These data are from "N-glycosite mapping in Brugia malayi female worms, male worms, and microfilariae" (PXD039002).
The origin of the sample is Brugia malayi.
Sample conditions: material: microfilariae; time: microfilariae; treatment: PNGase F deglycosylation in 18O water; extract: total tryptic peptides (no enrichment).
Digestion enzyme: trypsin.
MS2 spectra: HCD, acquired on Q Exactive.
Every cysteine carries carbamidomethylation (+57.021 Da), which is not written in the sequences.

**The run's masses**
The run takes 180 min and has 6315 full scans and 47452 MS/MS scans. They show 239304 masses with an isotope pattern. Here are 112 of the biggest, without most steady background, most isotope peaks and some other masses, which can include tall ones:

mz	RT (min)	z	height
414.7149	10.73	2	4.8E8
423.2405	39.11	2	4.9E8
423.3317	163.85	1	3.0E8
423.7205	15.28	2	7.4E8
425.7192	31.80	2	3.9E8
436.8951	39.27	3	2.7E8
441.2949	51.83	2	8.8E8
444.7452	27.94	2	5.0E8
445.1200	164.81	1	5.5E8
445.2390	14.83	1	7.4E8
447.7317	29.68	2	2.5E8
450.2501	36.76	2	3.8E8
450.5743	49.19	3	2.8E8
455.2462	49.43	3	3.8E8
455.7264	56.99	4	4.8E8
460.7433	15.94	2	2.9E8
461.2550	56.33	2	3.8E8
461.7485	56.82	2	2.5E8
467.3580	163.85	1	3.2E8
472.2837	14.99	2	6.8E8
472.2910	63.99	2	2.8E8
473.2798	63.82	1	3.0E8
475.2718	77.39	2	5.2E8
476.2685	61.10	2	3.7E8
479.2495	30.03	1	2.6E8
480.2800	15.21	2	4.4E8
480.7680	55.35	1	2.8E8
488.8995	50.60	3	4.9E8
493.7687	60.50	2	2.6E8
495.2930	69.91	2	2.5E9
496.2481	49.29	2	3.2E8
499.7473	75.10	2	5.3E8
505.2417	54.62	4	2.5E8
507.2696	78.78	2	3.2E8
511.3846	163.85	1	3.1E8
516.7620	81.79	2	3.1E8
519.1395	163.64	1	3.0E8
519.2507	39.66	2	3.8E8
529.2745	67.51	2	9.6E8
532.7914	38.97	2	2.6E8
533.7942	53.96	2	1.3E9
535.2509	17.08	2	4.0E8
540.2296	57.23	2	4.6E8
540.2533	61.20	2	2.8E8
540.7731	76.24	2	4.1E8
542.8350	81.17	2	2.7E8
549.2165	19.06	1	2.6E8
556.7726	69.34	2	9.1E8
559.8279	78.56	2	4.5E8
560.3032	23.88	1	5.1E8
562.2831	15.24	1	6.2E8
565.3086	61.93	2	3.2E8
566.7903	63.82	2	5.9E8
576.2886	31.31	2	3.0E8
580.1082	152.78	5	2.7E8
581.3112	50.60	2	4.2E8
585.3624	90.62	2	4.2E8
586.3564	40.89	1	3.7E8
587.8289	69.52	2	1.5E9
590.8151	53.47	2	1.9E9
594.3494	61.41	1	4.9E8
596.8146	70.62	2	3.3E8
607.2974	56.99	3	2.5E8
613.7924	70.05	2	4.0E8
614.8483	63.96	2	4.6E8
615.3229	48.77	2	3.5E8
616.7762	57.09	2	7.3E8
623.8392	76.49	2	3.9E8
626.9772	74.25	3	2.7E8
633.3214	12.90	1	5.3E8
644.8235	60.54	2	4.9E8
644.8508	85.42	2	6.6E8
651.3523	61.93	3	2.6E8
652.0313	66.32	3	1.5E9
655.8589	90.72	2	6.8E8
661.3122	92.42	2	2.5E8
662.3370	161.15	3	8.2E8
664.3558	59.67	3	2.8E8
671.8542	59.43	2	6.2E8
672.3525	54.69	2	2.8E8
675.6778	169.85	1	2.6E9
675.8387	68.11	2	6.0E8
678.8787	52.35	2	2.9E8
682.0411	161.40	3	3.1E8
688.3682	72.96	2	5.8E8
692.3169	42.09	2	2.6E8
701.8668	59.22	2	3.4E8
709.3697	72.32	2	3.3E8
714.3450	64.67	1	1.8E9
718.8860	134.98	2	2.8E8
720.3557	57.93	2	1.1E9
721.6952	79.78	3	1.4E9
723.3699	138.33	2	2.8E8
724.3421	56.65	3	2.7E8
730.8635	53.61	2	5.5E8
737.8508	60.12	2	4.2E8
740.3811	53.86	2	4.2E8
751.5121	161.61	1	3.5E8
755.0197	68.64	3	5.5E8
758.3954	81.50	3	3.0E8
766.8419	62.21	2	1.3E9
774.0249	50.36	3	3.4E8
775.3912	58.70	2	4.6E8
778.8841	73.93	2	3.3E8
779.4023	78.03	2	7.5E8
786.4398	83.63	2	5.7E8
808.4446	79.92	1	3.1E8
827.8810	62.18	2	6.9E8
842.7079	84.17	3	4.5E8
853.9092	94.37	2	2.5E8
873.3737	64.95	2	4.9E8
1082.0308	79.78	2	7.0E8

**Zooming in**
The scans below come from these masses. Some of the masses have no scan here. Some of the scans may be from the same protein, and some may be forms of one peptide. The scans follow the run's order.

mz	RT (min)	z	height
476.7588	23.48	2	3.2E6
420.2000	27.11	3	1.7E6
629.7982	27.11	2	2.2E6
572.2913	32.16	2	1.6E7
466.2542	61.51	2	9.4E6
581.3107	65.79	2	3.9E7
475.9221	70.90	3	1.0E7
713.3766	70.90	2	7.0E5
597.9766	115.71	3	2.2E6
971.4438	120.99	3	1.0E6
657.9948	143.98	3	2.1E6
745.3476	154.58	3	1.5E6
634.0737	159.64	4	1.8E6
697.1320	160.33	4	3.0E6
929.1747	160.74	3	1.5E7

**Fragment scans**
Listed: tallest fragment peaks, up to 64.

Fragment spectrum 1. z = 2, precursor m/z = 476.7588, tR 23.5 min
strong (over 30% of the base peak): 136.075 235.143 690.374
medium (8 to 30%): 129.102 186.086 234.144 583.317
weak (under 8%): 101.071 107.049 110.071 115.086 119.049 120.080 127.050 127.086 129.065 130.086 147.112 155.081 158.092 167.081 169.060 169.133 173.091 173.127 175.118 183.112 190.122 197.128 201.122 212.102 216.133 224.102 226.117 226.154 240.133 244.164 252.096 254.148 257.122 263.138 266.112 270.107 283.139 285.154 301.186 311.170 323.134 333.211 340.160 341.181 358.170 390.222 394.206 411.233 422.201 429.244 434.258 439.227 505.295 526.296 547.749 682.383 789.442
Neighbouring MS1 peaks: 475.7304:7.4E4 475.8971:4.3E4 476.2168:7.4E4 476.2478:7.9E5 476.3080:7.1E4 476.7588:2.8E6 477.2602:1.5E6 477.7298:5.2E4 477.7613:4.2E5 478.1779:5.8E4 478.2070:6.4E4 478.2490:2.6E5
Identified fragments: Imm-Q at 101.07; y1-H2O at 129.10; y1-NH3 at 130.09; Imm-Y at 136.08; y1 at 147.11; int AT-H2O at 155.08; int GQ-CO at 158.09; int AT at 173.09; int TV-CO at 173.13; int TV-H2O at 183.11; int GQ at 186.09; int TV at 201.12; y2-H2O at 216.13; y2 at 234.14; a2 at 235.14; int GQA at 257.12; b2 at 263.14; int VGQ at 285.15; y3 at 333.21; int GQAT at 358.17; y4 at 434.26; y5 at 505.30; y7 at 690.37; y8 at 789.44
Candidate: YVGQATVSK
Confidence: confident, 99%
From: Phosphoglycerate mutase family protein (Bm6322, A0A4E9FJB8)

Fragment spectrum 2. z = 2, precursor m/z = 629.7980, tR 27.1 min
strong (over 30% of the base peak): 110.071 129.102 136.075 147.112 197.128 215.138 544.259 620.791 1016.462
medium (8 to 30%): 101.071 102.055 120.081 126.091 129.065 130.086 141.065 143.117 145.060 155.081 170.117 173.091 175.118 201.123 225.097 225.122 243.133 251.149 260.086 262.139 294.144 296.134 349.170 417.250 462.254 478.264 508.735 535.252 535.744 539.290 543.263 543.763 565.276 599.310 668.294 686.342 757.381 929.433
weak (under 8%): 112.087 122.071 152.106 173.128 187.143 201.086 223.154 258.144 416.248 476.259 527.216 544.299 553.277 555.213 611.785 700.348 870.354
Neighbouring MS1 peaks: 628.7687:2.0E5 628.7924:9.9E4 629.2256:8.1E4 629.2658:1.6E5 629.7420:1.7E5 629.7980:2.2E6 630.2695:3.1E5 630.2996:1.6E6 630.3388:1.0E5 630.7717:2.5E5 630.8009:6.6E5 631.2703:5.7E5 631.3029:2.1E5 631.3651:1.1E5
Identified fragments: a1 at 102.06; Imm-H at 110.07; y1-H2O at 129.10; y1-NH3 at 130.09; int SG at 145.06; y1 at 147.11; int LS-CO at 173.13; int LS at 201.12; a2 at 215.14; int HL-CO at 223.15; int SH at 225.10; b2-H2O at 225.12; b2 at 243.13; int HL at 251.15; int LSG at 258.14; int SGD at 260.09; y2 at 262.14; int ASH at 296.13; y3 at 349.17; y4 at 462.25; y10++ at 508.74; y11++ at 565.28; y5 at 599.31; precursor-H2O++ at 620.79; y6 at 686.34; y7 at 757.38; y9 at 929.43; y10 at 1016.46
Candidate: ELSGDASHLSDK
Confidence: confident, 99%
From: Phosphoglycerate mutase family protein (Bm6322, A0A4E9FJB8)

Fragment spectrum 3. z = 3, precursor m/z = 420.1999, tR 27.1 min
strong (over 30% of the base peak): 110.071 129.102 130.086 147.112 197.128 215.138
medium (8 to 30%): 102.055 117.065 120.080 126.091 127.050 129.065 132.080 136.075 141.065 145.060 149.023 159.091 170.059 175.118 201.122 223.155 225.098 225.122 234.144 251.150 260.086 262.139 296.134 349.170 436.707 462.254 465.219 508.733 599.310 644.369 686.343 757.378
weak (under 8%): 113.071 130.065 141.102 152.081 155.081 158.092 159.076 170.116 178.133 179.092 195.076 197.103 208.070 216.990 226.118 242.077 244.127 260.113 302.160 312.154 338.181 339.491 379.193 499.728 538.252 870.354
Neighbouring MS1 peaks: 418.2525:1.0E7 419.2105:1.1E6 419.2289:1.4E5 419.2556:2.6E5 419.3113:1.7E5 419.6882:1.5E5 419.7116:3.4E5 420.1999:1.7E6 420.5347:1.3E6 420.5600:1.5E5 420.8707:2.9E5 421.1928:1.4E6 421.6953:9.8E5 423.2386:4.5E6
Same neutral mass as scan 2, in a different charge state and at about the same time. Shared peaks include scan 2's y1, y2, y3, y4, y5, y6, y7 and y10++.
Identified fragments: a1 at 102.06; Imm-H at 110.07; int SG-CO at 117.07; int SG-H2O at 127.05; y1-H2O at 129.10; y1-NH3 at 130.09; int AS-H2O at 141.07; int SG at 145.06; y1 at 147.11; int AS at 159.08; int SH-CO at 197.10; int LS at 201.12; a2 at 215.14; int HL-CO at 223.16; int SH at 225.10; b2-H2O at 225.12; int SGD-H2O at 242.08; y2-H2O at 244.13; int HL at 251.15; int SGD at 260.09; y2 at 262.14; int ASH at 296.13; b3-H2O at 312.15; int SHL at 338.18; y10+++ at 339.49; y3 at 349.17; y7++ at 379.19; y8++ at 436.71; y4 at 462.25; y9++ at 465.22; y10-H2O++ at 499.73; y10++ at 508.73; y5 at 599.31; y6 at 686.34; y7 at 757.38
Candidate: ELSGDASHLSDK
Confidence: confident, 99%
From: Phosphoglycerate mutase family protein (Bm6322, A0A4E9FJB8)

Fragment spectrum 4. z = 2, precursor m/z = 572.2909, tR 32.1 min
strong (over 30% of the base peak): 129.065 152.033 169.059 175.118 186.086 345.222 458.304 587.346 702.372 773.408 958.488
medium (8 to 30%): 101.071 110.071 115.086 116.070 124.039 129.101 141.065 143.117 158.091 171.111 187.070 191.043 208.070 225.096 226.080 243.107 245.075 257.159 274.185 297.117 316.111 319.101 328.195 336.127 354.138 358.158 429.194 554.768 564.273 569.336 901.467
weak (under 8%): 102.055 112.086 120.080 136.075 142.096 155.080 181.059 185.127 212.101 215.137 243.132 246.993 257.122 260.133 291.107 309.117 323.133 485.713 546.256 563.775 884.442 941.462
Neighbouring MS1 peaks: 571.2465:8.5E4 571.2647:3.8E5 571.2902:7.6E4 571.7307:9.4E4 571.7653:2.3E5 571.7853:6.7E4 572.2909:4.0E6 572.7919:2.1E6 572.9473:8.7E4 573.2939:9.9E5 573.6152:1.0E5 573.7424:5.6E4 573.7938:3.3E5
Identified fragments: Imm-Q at 101.07; Imm-E at 102.06; Imm-R-NH3 at 112.09; int AV-CO at 143.12; a2 at 158.09; b2-NH3 at 169.06; int AV at 171.11; y1 at 175.12; int LA at 185.13; b2 at 186.09; int AD at 187.07; int EL-CO at 215.14; b3-H2O at 225.10; b3-NH3 at 226.08; b3 at 243.11; int EL at 243.13; int DE at 245.08; int GQA at 257.12; y2-NH3 at 257.16; y2 at 274.19; int ADE at 316.11; y3-NH3 at 328.20; y3 at 345.22; b4-NH3 at 354.14; int DEL at 358.16; int ADEL at 429.19; y4 at 458.30; precursor-NH3++ at 563.78; precursor-NH3++ 13C at 564.27; y5-H2O at 569.34; y5 at 587.35; y6 at 702.37; y7 at 773.41; y8-NH3 at 884.44; y8 at 901.47; y9-NH3 at 941.46; y9 at 958.49
Candidate: GQGQADELAVR
Confidence: confident, 99%
From: Phosphoglycerate mutase family protein (Bm6322, A0A4E9FJB8)

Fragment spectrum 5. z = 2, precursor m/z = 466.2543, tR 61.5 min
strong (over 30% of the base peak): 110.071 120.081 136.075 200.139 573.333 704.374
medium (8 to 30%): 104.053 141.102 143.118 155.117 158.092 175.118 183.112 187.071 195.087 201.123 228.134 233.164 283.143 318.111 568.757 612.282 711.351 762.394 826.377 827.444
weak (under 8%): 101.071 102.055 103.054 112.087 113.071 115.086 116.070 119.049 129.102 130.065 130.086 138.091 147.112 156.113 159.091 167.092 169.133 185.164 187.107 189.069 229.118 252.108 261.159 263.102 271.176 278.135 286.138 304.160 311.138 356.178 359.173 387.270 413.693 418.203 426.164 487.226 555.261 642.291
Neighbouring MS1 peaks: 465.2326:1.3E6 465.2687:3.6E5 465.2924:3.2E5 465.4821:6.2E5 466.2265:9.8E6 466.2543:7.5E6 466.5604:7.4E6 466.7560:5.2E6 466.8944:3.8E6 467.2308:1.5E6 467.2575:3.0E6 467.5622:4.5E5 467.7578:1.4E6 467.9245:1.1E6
Identified fragments: Imm-E at 102.06; Imm-M at 104.05; Imm-R-NH3 at 112.09; y1-NH3 at 158.09; y1 at 175.12; a2 at 200.14; b2 at 228.13; y2-NH3 at 271.18; int GEV at 286.14; int MGE at 318.11; b3 at 359.17; y3 at 387.27; y5 at 573.33; y6 at 704.37
Candidate: NLMGEVLR
Confidence: probable, 95%
From: BMA-VHA-14 (bma-vha-14, A0A0K0IZD9)
Probable second peptide in the scan: IFYFDVGHNER/3 at m/z 466.23, with b2 at 261.16; y2 at 304.16; y3 at 418.20; y4 at 555.26; y5 at 612.28; y6 at 711.35; y7 at 826.38

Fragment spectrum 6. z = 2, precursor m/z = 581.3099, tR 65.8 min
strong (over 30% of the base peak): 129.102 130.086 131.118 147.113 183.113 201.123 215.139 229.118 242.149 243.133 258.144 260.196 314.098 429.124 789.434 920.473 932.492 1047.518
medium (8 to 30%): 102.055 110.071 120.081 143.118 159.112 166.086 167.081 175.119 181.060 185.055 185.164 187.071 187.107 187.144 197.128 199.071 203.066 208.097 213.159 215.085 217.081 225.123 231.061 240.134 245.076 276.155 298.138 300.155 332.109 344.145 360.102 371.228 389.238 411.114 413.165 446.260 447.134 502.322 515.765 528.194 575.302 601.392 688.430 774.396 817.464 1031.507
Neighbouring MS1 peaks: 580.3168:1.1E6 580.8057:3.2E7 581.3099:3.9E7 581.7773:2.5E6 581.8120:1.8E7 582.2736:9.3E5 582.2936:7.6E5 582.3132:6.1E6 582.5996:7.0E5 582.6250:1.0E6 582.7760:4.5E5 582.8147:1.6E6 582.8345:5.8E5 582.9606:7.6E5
Identified fragments: Imm-E at 102.06; y1-H2O at 129.10; y1-NH3 at 130.09; y1 at 147.11; b2-NH3 at 225.12; b2 at 242.15; y2-H2O at 258.14; y2 at 276.16; int LEG at 300.16; y3-H2O at 371.23; y3 at 389.24; y4 at 446.26; y9-H2O++ at 515.77; y5 at 575.30; y7 at 789.43; y8 at 920.47; y9-NH3 at 1031.51
Candidate: IQMTLEGIEK
Confidence: probable, 90%
From: Phosphoglycerate mutase family protein (Bm6322, A0A4E9FJB8)
Probable second peptide in the scan: IDDESVLELK/2 at m/z 580.81, with b2 at 229.12; y2 at 260.20; b3 at 344.15; y4 at 502.32; y5 at 601.39; y7 at 817.46; y8 at 932.49; y9 at 1047.52

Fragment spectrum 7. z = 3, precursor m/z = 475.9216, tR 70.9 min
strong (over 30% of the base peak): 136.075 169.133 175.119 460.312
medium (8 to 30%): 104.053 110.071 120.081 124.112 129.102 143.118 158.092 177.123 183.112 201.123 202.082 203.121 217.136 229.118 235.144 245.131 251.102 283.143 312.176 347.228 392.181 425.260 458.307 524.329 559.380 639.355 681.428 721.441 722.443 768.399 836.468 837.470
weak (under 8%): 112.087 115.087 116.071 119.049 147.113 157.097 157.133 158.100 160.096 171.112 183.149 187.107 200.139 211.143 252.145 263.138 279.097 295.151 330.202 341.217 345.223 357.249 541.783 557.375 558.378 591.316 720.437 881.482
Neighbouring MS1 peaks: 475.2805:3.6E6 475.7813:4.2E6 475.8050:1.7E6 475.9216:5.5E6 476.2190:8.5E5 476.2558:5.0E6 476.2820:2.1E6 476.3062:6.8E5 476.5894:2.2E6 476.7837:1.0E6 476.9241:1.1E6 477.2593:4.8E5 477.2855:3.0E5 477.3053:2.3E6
Identified fragments: Imm-M at 104.05; Imm-H at 110.07; Imm-R-NH3 at 112.09; y1-NH3 at 158.09; y1 at 175.12; a2 at 217.14; b2 at 245.13; y2-NH3 at 295.15; y2 at 312.18; y3 at 425.26; y4 at 524.33; y9++ at 541.78; y10++ at 591.32; y5 at 639.36; y6 at 768.40; y7 at 881.48
Candidate: IMVSNIEDVIHR
Confidence: confident, 99%
From: BMA-SEC-22 (bma-sec-22, A0A0I9N445)
Probable second peptide in the scan: LDYVLGLR/2 at m/z 474.78, with b2 at 229.12; y3 at 345.22; b3 at 392.18; y4 at 458.31; y5 at 557.38; y6 at 720.44

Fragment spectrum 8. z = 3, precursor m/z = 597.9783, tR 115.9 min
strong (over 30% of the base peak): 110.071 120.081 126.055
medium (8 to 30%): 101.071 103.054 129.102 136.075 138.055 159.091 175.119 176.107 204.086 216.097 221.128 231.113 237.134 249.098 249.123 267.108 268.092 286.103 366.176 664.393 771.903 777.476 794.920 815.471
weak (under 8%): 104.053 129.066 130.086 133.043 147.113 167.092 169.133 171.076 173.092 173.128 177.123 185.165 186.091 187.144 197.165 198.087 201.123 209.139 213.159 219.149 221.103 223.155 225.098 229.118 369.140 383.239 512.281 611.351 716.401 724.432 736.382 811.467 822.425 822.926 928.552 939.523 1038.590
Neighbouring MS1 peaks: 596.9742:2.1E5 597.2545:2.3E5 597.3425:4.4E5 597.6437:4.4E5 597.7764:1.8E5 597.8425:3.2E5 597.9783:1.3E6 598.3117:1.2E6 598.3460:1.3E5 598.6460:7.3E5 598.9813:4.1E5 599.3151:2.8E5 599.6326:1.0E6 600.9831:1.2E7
Identified fragments: Imm-Q at 101.07; Imm-H at 110.07; Imm-F at 120.08; y1 at 175.12; a2 at 221.13; b2-H2O at 231.11; b2 at 249.12; y6 at 716.40; y13++ at 736.38; y14++ at 771.90; y7 at 815.47; y15++ at 822.43; y15++ 13C at 822.93; y8 at 928.55
Candidate: FTAGDFSHIVIQNVSR as its M+1 isotope
Confidence: probable, 90%
From: BMA-VHA-14 (bma-vha-14, A0A0K0IZD9)

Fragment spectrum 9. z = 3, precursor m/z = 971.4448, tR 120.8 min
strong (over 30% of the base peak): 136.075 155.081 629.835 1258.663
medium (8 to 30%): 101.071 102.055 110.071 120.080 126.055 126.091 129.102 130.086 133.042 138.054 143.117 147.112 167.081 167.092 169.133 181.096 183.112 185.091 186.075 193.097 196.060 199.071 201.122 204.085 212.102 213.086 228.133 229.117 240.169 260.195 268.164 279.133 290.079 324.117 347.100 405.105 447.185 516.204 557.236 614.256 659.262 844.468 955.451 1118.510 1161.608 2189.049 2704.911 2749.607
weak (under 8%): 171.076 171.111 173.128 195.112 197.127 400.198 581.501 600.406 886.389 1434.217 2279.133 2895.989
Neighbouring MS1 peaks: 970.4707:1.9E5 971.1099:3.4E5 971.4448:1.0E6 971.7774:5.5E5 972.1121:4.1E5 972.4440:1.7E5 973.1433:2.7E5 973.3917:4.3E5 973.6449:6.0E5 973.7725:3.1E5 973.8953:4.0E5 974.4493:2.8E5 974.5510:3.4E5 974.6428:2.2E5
Identified fragments: Imm-E at 102.06; y1-H2O at 129.10; y1-NH3 at 130.09; Imm-C(cam) at 133.04; Imm-Y at 136.08; y1 at 147.11; a2 at 201.12; b2 at 229.12; y2 at 260.20; int PGL at 268.16; int CEG at 347.10; int CED at 405.11; int PGYE at 447.19; int PGLCE at 557.24; y5 at 600.41; int PGLCEG at 614.26; y11++ at 629.84; int PPGYED at 659.26; y7 at 844.47; b9 at 955.45; b10 at 1118.51; y10 at 1161.61; y11 at 1258.66
Candidate: VEPGLCEGLYMCEDPPGYEDLNILK as its M+1 isotope
Confidence: probable, 90%
From: Phosphoglycerate mutase family protein (Bm6322, A0A4E9FJB8)

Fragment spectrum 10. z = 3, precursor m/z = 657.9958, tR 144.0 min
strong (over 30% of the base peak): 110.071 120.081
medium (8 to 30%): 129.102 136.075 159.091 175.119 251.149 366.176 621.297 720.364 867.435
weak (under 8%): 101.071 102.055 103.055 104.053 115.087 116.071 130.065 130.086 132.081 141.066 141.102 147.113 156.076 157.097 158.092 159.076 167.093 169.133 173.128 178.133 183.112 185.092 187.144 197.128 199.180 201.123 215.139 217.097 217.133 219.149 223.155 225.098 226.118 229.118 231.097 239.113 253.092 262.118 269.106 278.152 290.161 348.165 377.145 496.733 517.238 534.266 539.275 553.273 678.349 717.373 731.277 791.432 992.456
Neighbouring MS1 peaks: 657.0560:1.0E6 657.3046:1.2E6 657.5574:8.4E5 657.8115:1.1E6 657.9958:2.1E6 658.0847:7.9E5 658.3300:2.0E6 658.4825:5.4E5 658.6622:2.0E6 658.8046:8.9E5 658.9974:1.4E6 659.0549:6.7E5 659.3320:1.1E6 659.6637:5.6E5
Identified fragments: Imm-H at 110.07; Imm-F at 120.08; int SP-CO at 157.10; y1-NH3 at 158.09; y1 at 175.12; int SP at 185.09; int DI-CO at 201.12; int IH-CO at 223.16; int DH-CO at 225.10; int DI at 229.12; int IH at 251.15; int DH at 253.09; b2 at 262.12; int DIH at 366.18; b3 at 377.15; b8++ at 496.73; y4-NH3 at 517.24; y4 at 534.27; b9++ at 553.27; y5 at 621.30; y6 at 720.36; y7 at 867.44; b8 at 992.46
Candidate: FNDIHLDHIFVSPFDR
Confidence: confident, 99%
From: Phosphoglycerate mutase family protein (Bm6322, A0A4E9FJB8)

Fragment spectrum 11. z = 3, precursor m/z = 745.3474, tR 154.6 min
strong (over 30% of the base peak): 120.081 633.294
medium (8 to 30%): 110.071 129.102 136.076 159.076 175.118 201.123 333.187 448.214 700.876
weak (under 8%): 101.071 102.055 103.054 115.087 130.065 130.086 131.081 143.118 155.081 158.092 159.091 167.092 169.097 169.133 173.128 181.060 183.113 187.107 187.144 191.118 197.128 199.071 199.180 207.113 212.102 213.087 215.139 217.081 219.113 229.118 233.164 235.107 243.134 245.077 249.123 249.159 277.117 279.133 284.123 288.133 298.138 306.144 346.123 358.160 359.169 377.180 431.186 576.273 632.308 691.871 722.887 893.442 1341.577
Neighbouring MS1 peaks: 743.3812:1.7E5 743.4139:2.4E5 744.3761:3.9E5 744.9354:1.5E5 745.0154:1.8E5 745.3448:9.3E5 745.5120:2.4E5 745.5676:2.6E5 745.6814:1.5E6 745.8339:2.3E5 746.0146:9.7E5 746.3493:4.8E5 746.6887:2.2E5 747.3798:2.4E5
Identified fragments: Imm-Q at 101.07; Imm-E at 102.06; Imm-F at 120.08; a2 at 131.08; Imm-Y at 136.08; y1-NH3 at 158.09; b2 at 159.08; int VT-CO at 173.13; y1 at 175.12; int VT-H2O at 183.11; int AF-CO at 191.12; int TD-H2O at 199.07; int VT at 201.12; int AY-CO at 207.11; int LE-CO at 215.14; int TD at 217.08; int AF at 219.11; int AY at 235.11; int LE at 243.13; int ED at 245.08; int EF-CO at 249.12; int EF at 277.12; b3-H2O at 288.13; b3 at 306.14; y3 at 333.19; int TDE at 346.12; int LED at 358.16; b4-H2O at 359.17; b4 at 377.18; y4-NH3 at 431.19; y4 at 448.21; y5 at 576.27; y6 at 633.29; y8 at 893.44; b12 at 1341.58
Candidate: SAFAYLEDVTDEFLGQN[Deamidated]GTR
Confidence: probable, 90%
From: BMA-SEC-22 (bma-sec-22, A0A0I9N445)

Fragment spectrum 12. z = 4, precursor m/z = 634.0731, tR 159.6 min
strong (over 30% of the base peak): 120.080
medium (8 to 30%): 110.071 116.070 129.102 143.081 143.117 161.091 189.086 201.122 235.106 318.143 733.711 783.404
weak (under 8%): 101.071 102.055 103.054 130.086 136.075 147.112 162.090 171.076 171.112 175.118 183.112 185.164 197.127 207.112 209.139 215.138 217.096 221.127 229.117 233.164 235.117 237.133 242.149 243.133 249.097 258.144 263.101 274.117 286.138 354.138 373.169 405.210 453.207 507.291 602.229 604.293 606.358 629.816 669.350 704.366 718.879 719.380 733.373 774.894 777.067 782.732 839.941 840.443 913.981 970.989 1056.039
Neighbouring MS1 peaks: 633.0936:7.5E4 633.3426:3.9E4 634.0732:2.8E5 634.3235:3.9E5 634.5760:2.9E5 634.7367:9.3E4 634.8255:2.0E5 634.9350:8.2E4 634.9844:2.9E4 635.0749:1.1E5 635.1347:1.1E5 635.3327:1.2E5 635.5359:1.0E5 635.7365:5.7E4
Identified fragments: Imm-Q at 101.07; Imm-E at 102.06; Imm-H at 110.07; Imm-F at 120.08; y1-H2O at 129.10; y1-NH3 at 130.09; int GL-CO at 143.12; y1 at 147.11; a2 at 161.09; b2-H2O at 171.08; int GL at 171.11; b2 at 189.09; int LD-CO at 201.12; int FS-CO at 207.11; int HV-CO at 209.14; int IE-CO at 215.14; int FS-H2O at 217.10; int LD at 229.12; int FS at 235.11; int HV at 237.13; int IQ at 242.15; int IE at 243.13; int SGL at 258.14; int DF at 263.10; int GLD at 286.14; b3-H2O at 318.14; int HSE at 354.14; int SGLD at 373.17; int FSGL at 405.21; int SEHV at 453.21; y4 at 507.29; y10-NH3++ at 604.29; y5 at 606.36; precursor-NH3++++ at 629.82; y11++ at 669.35; y18+++ at 704.37; y12++ at 718.88; y12++ 13C at 719.38; y19+++ at 733.37; y19+++ 13C at 733.71; y13-NH3++ at 774.89; y13++ at 783.40; y14++ at 839.94; y14++ 13C at 840.44; y16++ at 970.99; y18++ at 1056.04
Candidate: STFSGLDFIEVIQHSEHVFNVK
Confidence: confident, 99%
From: Delta(3,5)-Delta(2,4)-dienoyl-CoA isomerase, mitochondrial (Bm6346, A0A1P6CEJ3)

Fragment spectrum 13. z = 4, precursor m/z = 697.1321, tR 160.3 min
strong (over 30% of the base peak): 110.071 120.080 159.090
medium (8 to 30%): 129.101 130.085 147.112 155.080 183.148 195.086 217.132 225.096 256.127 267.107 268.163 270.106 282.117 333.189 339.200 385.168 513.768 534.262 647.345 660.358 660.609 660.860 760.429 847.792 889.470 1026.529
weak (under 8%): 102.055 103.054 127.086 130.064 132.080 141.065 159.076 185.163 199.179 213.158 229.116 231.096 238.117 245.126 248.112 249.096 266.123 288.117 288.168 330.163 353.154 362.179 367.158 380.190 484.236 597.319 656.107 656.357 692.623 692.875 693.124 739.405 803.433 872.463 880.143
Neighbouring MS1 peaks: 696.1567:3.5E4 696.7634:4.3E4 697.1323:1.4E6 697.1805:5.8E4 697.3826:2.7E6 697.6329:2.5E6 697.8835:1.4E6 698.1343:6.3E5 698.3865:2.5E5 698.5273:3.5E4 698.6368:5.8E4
Identified fragments: Imm-E at 102.06; Imm-H at 110.07; Imm-F at 120.08; int PG-CO at 127.09; y1-H2O at 129.10; y1-NH3 at 130.09; int GT-H2O at 141.07; y1 at 147.11; int PG at 155.08; int GT at 159.08; Imm-W at 159.09; int VL-CO at 185.16; int HG at 195.09; int VL at 213.16; a2 at 217.13; int SH at 225.10; int EV at 229.12; int TE at 231.10; int PGT-H2O at 238.12; b2 at 245.13; int HE-H2O at 249.10; int PGT at 256.13; int HGA at 266.12; int HE at 267.11; int PIG at 268.16; int GTE-H2O at 270.11; int SHG at 282.12; int GTE at 288.12; int TEV at 330.16; y2 at 333.19; int GAPI at 339.20; int SHGA at 353.15; int IHE-H2O at 362.18; int IHE at 380.19; int PGTE at 385.17; int PGTEV at 484.24; y9++ at 513.77; y5 at 534.26; y11-NH3++ at 597.32; y6 at 647.35; y26++++ at 660.36; y26++++ 13C at 660.61; y26++++ 13C2 at 660.86; precursor-H2O++++ at 692.62; precursor-NH3++++ at 692.88; precursor-NH3++++ 13C at 693.12; y14++ at 739.41; y7 at 760.43; y16++ at 803.43; y25+++ at 847.79; y26+++ at 880.14; y8 at 889.47; y9 at 1026.53
Candidate: FPGTEVLLVSHGAPIGAIHELLGGSWK
Confidence: probable, 90%
From: Phosphoglycerate mutase family protein (Bm6322, A0A4E9FJB8)

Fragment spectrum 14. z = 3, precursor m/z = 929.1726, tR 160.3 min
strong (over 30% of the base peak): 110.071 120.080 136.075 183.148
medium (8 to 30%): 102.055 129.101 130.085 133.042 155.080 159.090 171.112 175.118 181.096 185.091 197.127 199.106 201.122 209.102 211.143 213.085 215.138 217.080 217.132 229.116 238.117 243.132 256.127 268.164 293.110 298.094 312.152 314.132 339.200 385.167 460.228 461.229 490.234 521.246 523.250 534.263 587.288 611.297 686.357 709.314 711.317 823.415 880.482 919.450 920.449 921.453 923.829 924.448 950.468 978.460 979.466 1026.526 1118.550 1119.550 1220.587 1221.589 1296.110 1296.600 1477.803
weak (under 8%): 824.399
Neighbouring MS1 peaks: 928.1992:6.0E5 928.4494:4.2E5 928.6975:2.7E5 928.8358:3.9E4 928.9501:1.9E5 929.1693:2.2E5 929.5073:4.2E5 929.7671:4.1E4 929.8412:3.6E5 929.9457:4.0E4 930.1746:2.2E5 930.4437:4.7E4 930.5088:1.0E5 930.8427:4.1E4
Identified fragments: Imm-E at 102.06; Imm-H at 110.07; Imm-F at 120.08; y1-H2O at 129.10; y1-NH3 at 130.09; Imm-W at 159.09; a2 at 217.13; int PGT-H2O at 238.12; int PGT at 256.13; int PIG at 268.16; int GAPI at 339.20; y4-NH3 at 460.23; y5 at 534.26; b18++ at 880.48; y9 at 1026.53; y14 at 1477.80
Candidate: FPGTEVLLVSHGAPIGAIHELLGGSWK
Confidence: possible, 60%
Competing matches: anything else [possible, 40%]
From: Phosphoglycerate mutase family protein (Bm6322, A0A4E9FJB8), if the peptide is right

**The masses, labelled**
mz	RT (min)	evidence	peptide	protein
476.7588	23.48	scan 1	YVGQATVSK	Phosphoglycerate mutase family protein (A0A4E9FJB8)
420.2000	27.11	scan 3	ELSGDASHLSDK	Phosphoglycerate mutase family protein (A0A4E9FJB8)
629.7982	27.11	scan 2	ELSGDASHLSDK	Phosphoglycerate mutase family protein (A0A4E9FJB8)
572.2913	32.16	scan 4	GQGQADELAVR	Phosphoglycerate mutase family protein (A0A4E9FJB8)
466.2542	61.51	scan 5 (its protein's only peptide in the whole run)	NLMGEVLR	bma-vha-14 (rests on one peptide)
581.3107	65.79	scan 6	IQMTLEGIEK	Phosphoglycerate mutase family protein (A0A4E9FJB8)
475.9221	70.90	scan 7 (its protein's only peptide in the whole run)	IMVSNIEDVIHR	bma-sec-22 (rests on one peptide)
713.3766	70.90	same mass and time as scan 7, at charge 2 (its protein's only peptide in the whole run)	IMVSNIEDVIHR	bma-sec-22 (rests on one peptide)
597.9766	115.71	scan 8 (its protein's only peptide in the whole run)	FTAGDFSHIVIQNVSR as its M+1 isotope	bma-vha-14 (rests on one peptide)
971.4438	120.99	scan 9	VEPGLCEGLYMCEDPPGYEDLNILK as its M+1 isotope	Phosphoglycerate mutase family protein (A0A4E9FJB8)
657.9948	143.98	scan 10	FNDIHLDHIFVSPFDR	Phosphoglycerate mutase family protein (A0A4E9FJB8)
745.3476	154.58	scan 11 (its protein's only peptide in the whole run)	SAFAYLEDVTDEFLGQN[Deamidated]GTR	bma-sec-22 (rests on one peptide)
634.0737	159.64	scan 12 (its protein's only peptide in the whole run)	STFSGLDFIEVIQHSEHVFNVK	Delta(3,5)-Delta(2,4)-dienoyl-CoA isomerase, mitochondrial (A0A1P6CEJ3) (rests on one peptide)
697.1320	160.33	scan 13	FPGTEVLLVSHGAPIGAIHELLGGSWK	Phosphoglycerate mutase family protein (A0A4E9FJB8)
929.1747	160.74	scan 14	FPGTEVLLVSHGAPIGAIHELLGGSWK (uncertain)	Phosphoglycerate mutase family protein (A0A4E9FJB8), if the peptide is right

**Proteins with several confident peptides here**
- Scans 1, 2, 3, 4, 6, 9, 10 and 13: 7 peptides of Phosphoglycerate mutase family protein (Bm6322, A0A4E9FJB8). These scans cover residues 42-68, 87-111, 143-152, 154-189 and 201-212 of its 218 residues. Scan 14 may belong here too.
- Scans 5 and 8: 2 peptides of BMA-VHA-14 (bma-vha-14, A0A0K0IZD9). These scans cover residues 58-65 and 76-91 of its 251 residues.
- Scans 7 and 11: 2 peptides of BMA-SEC-22 (bma-sec-22, A0A0I9N445). These scans cover residues 115-134 and 179-190 of its 246 residues.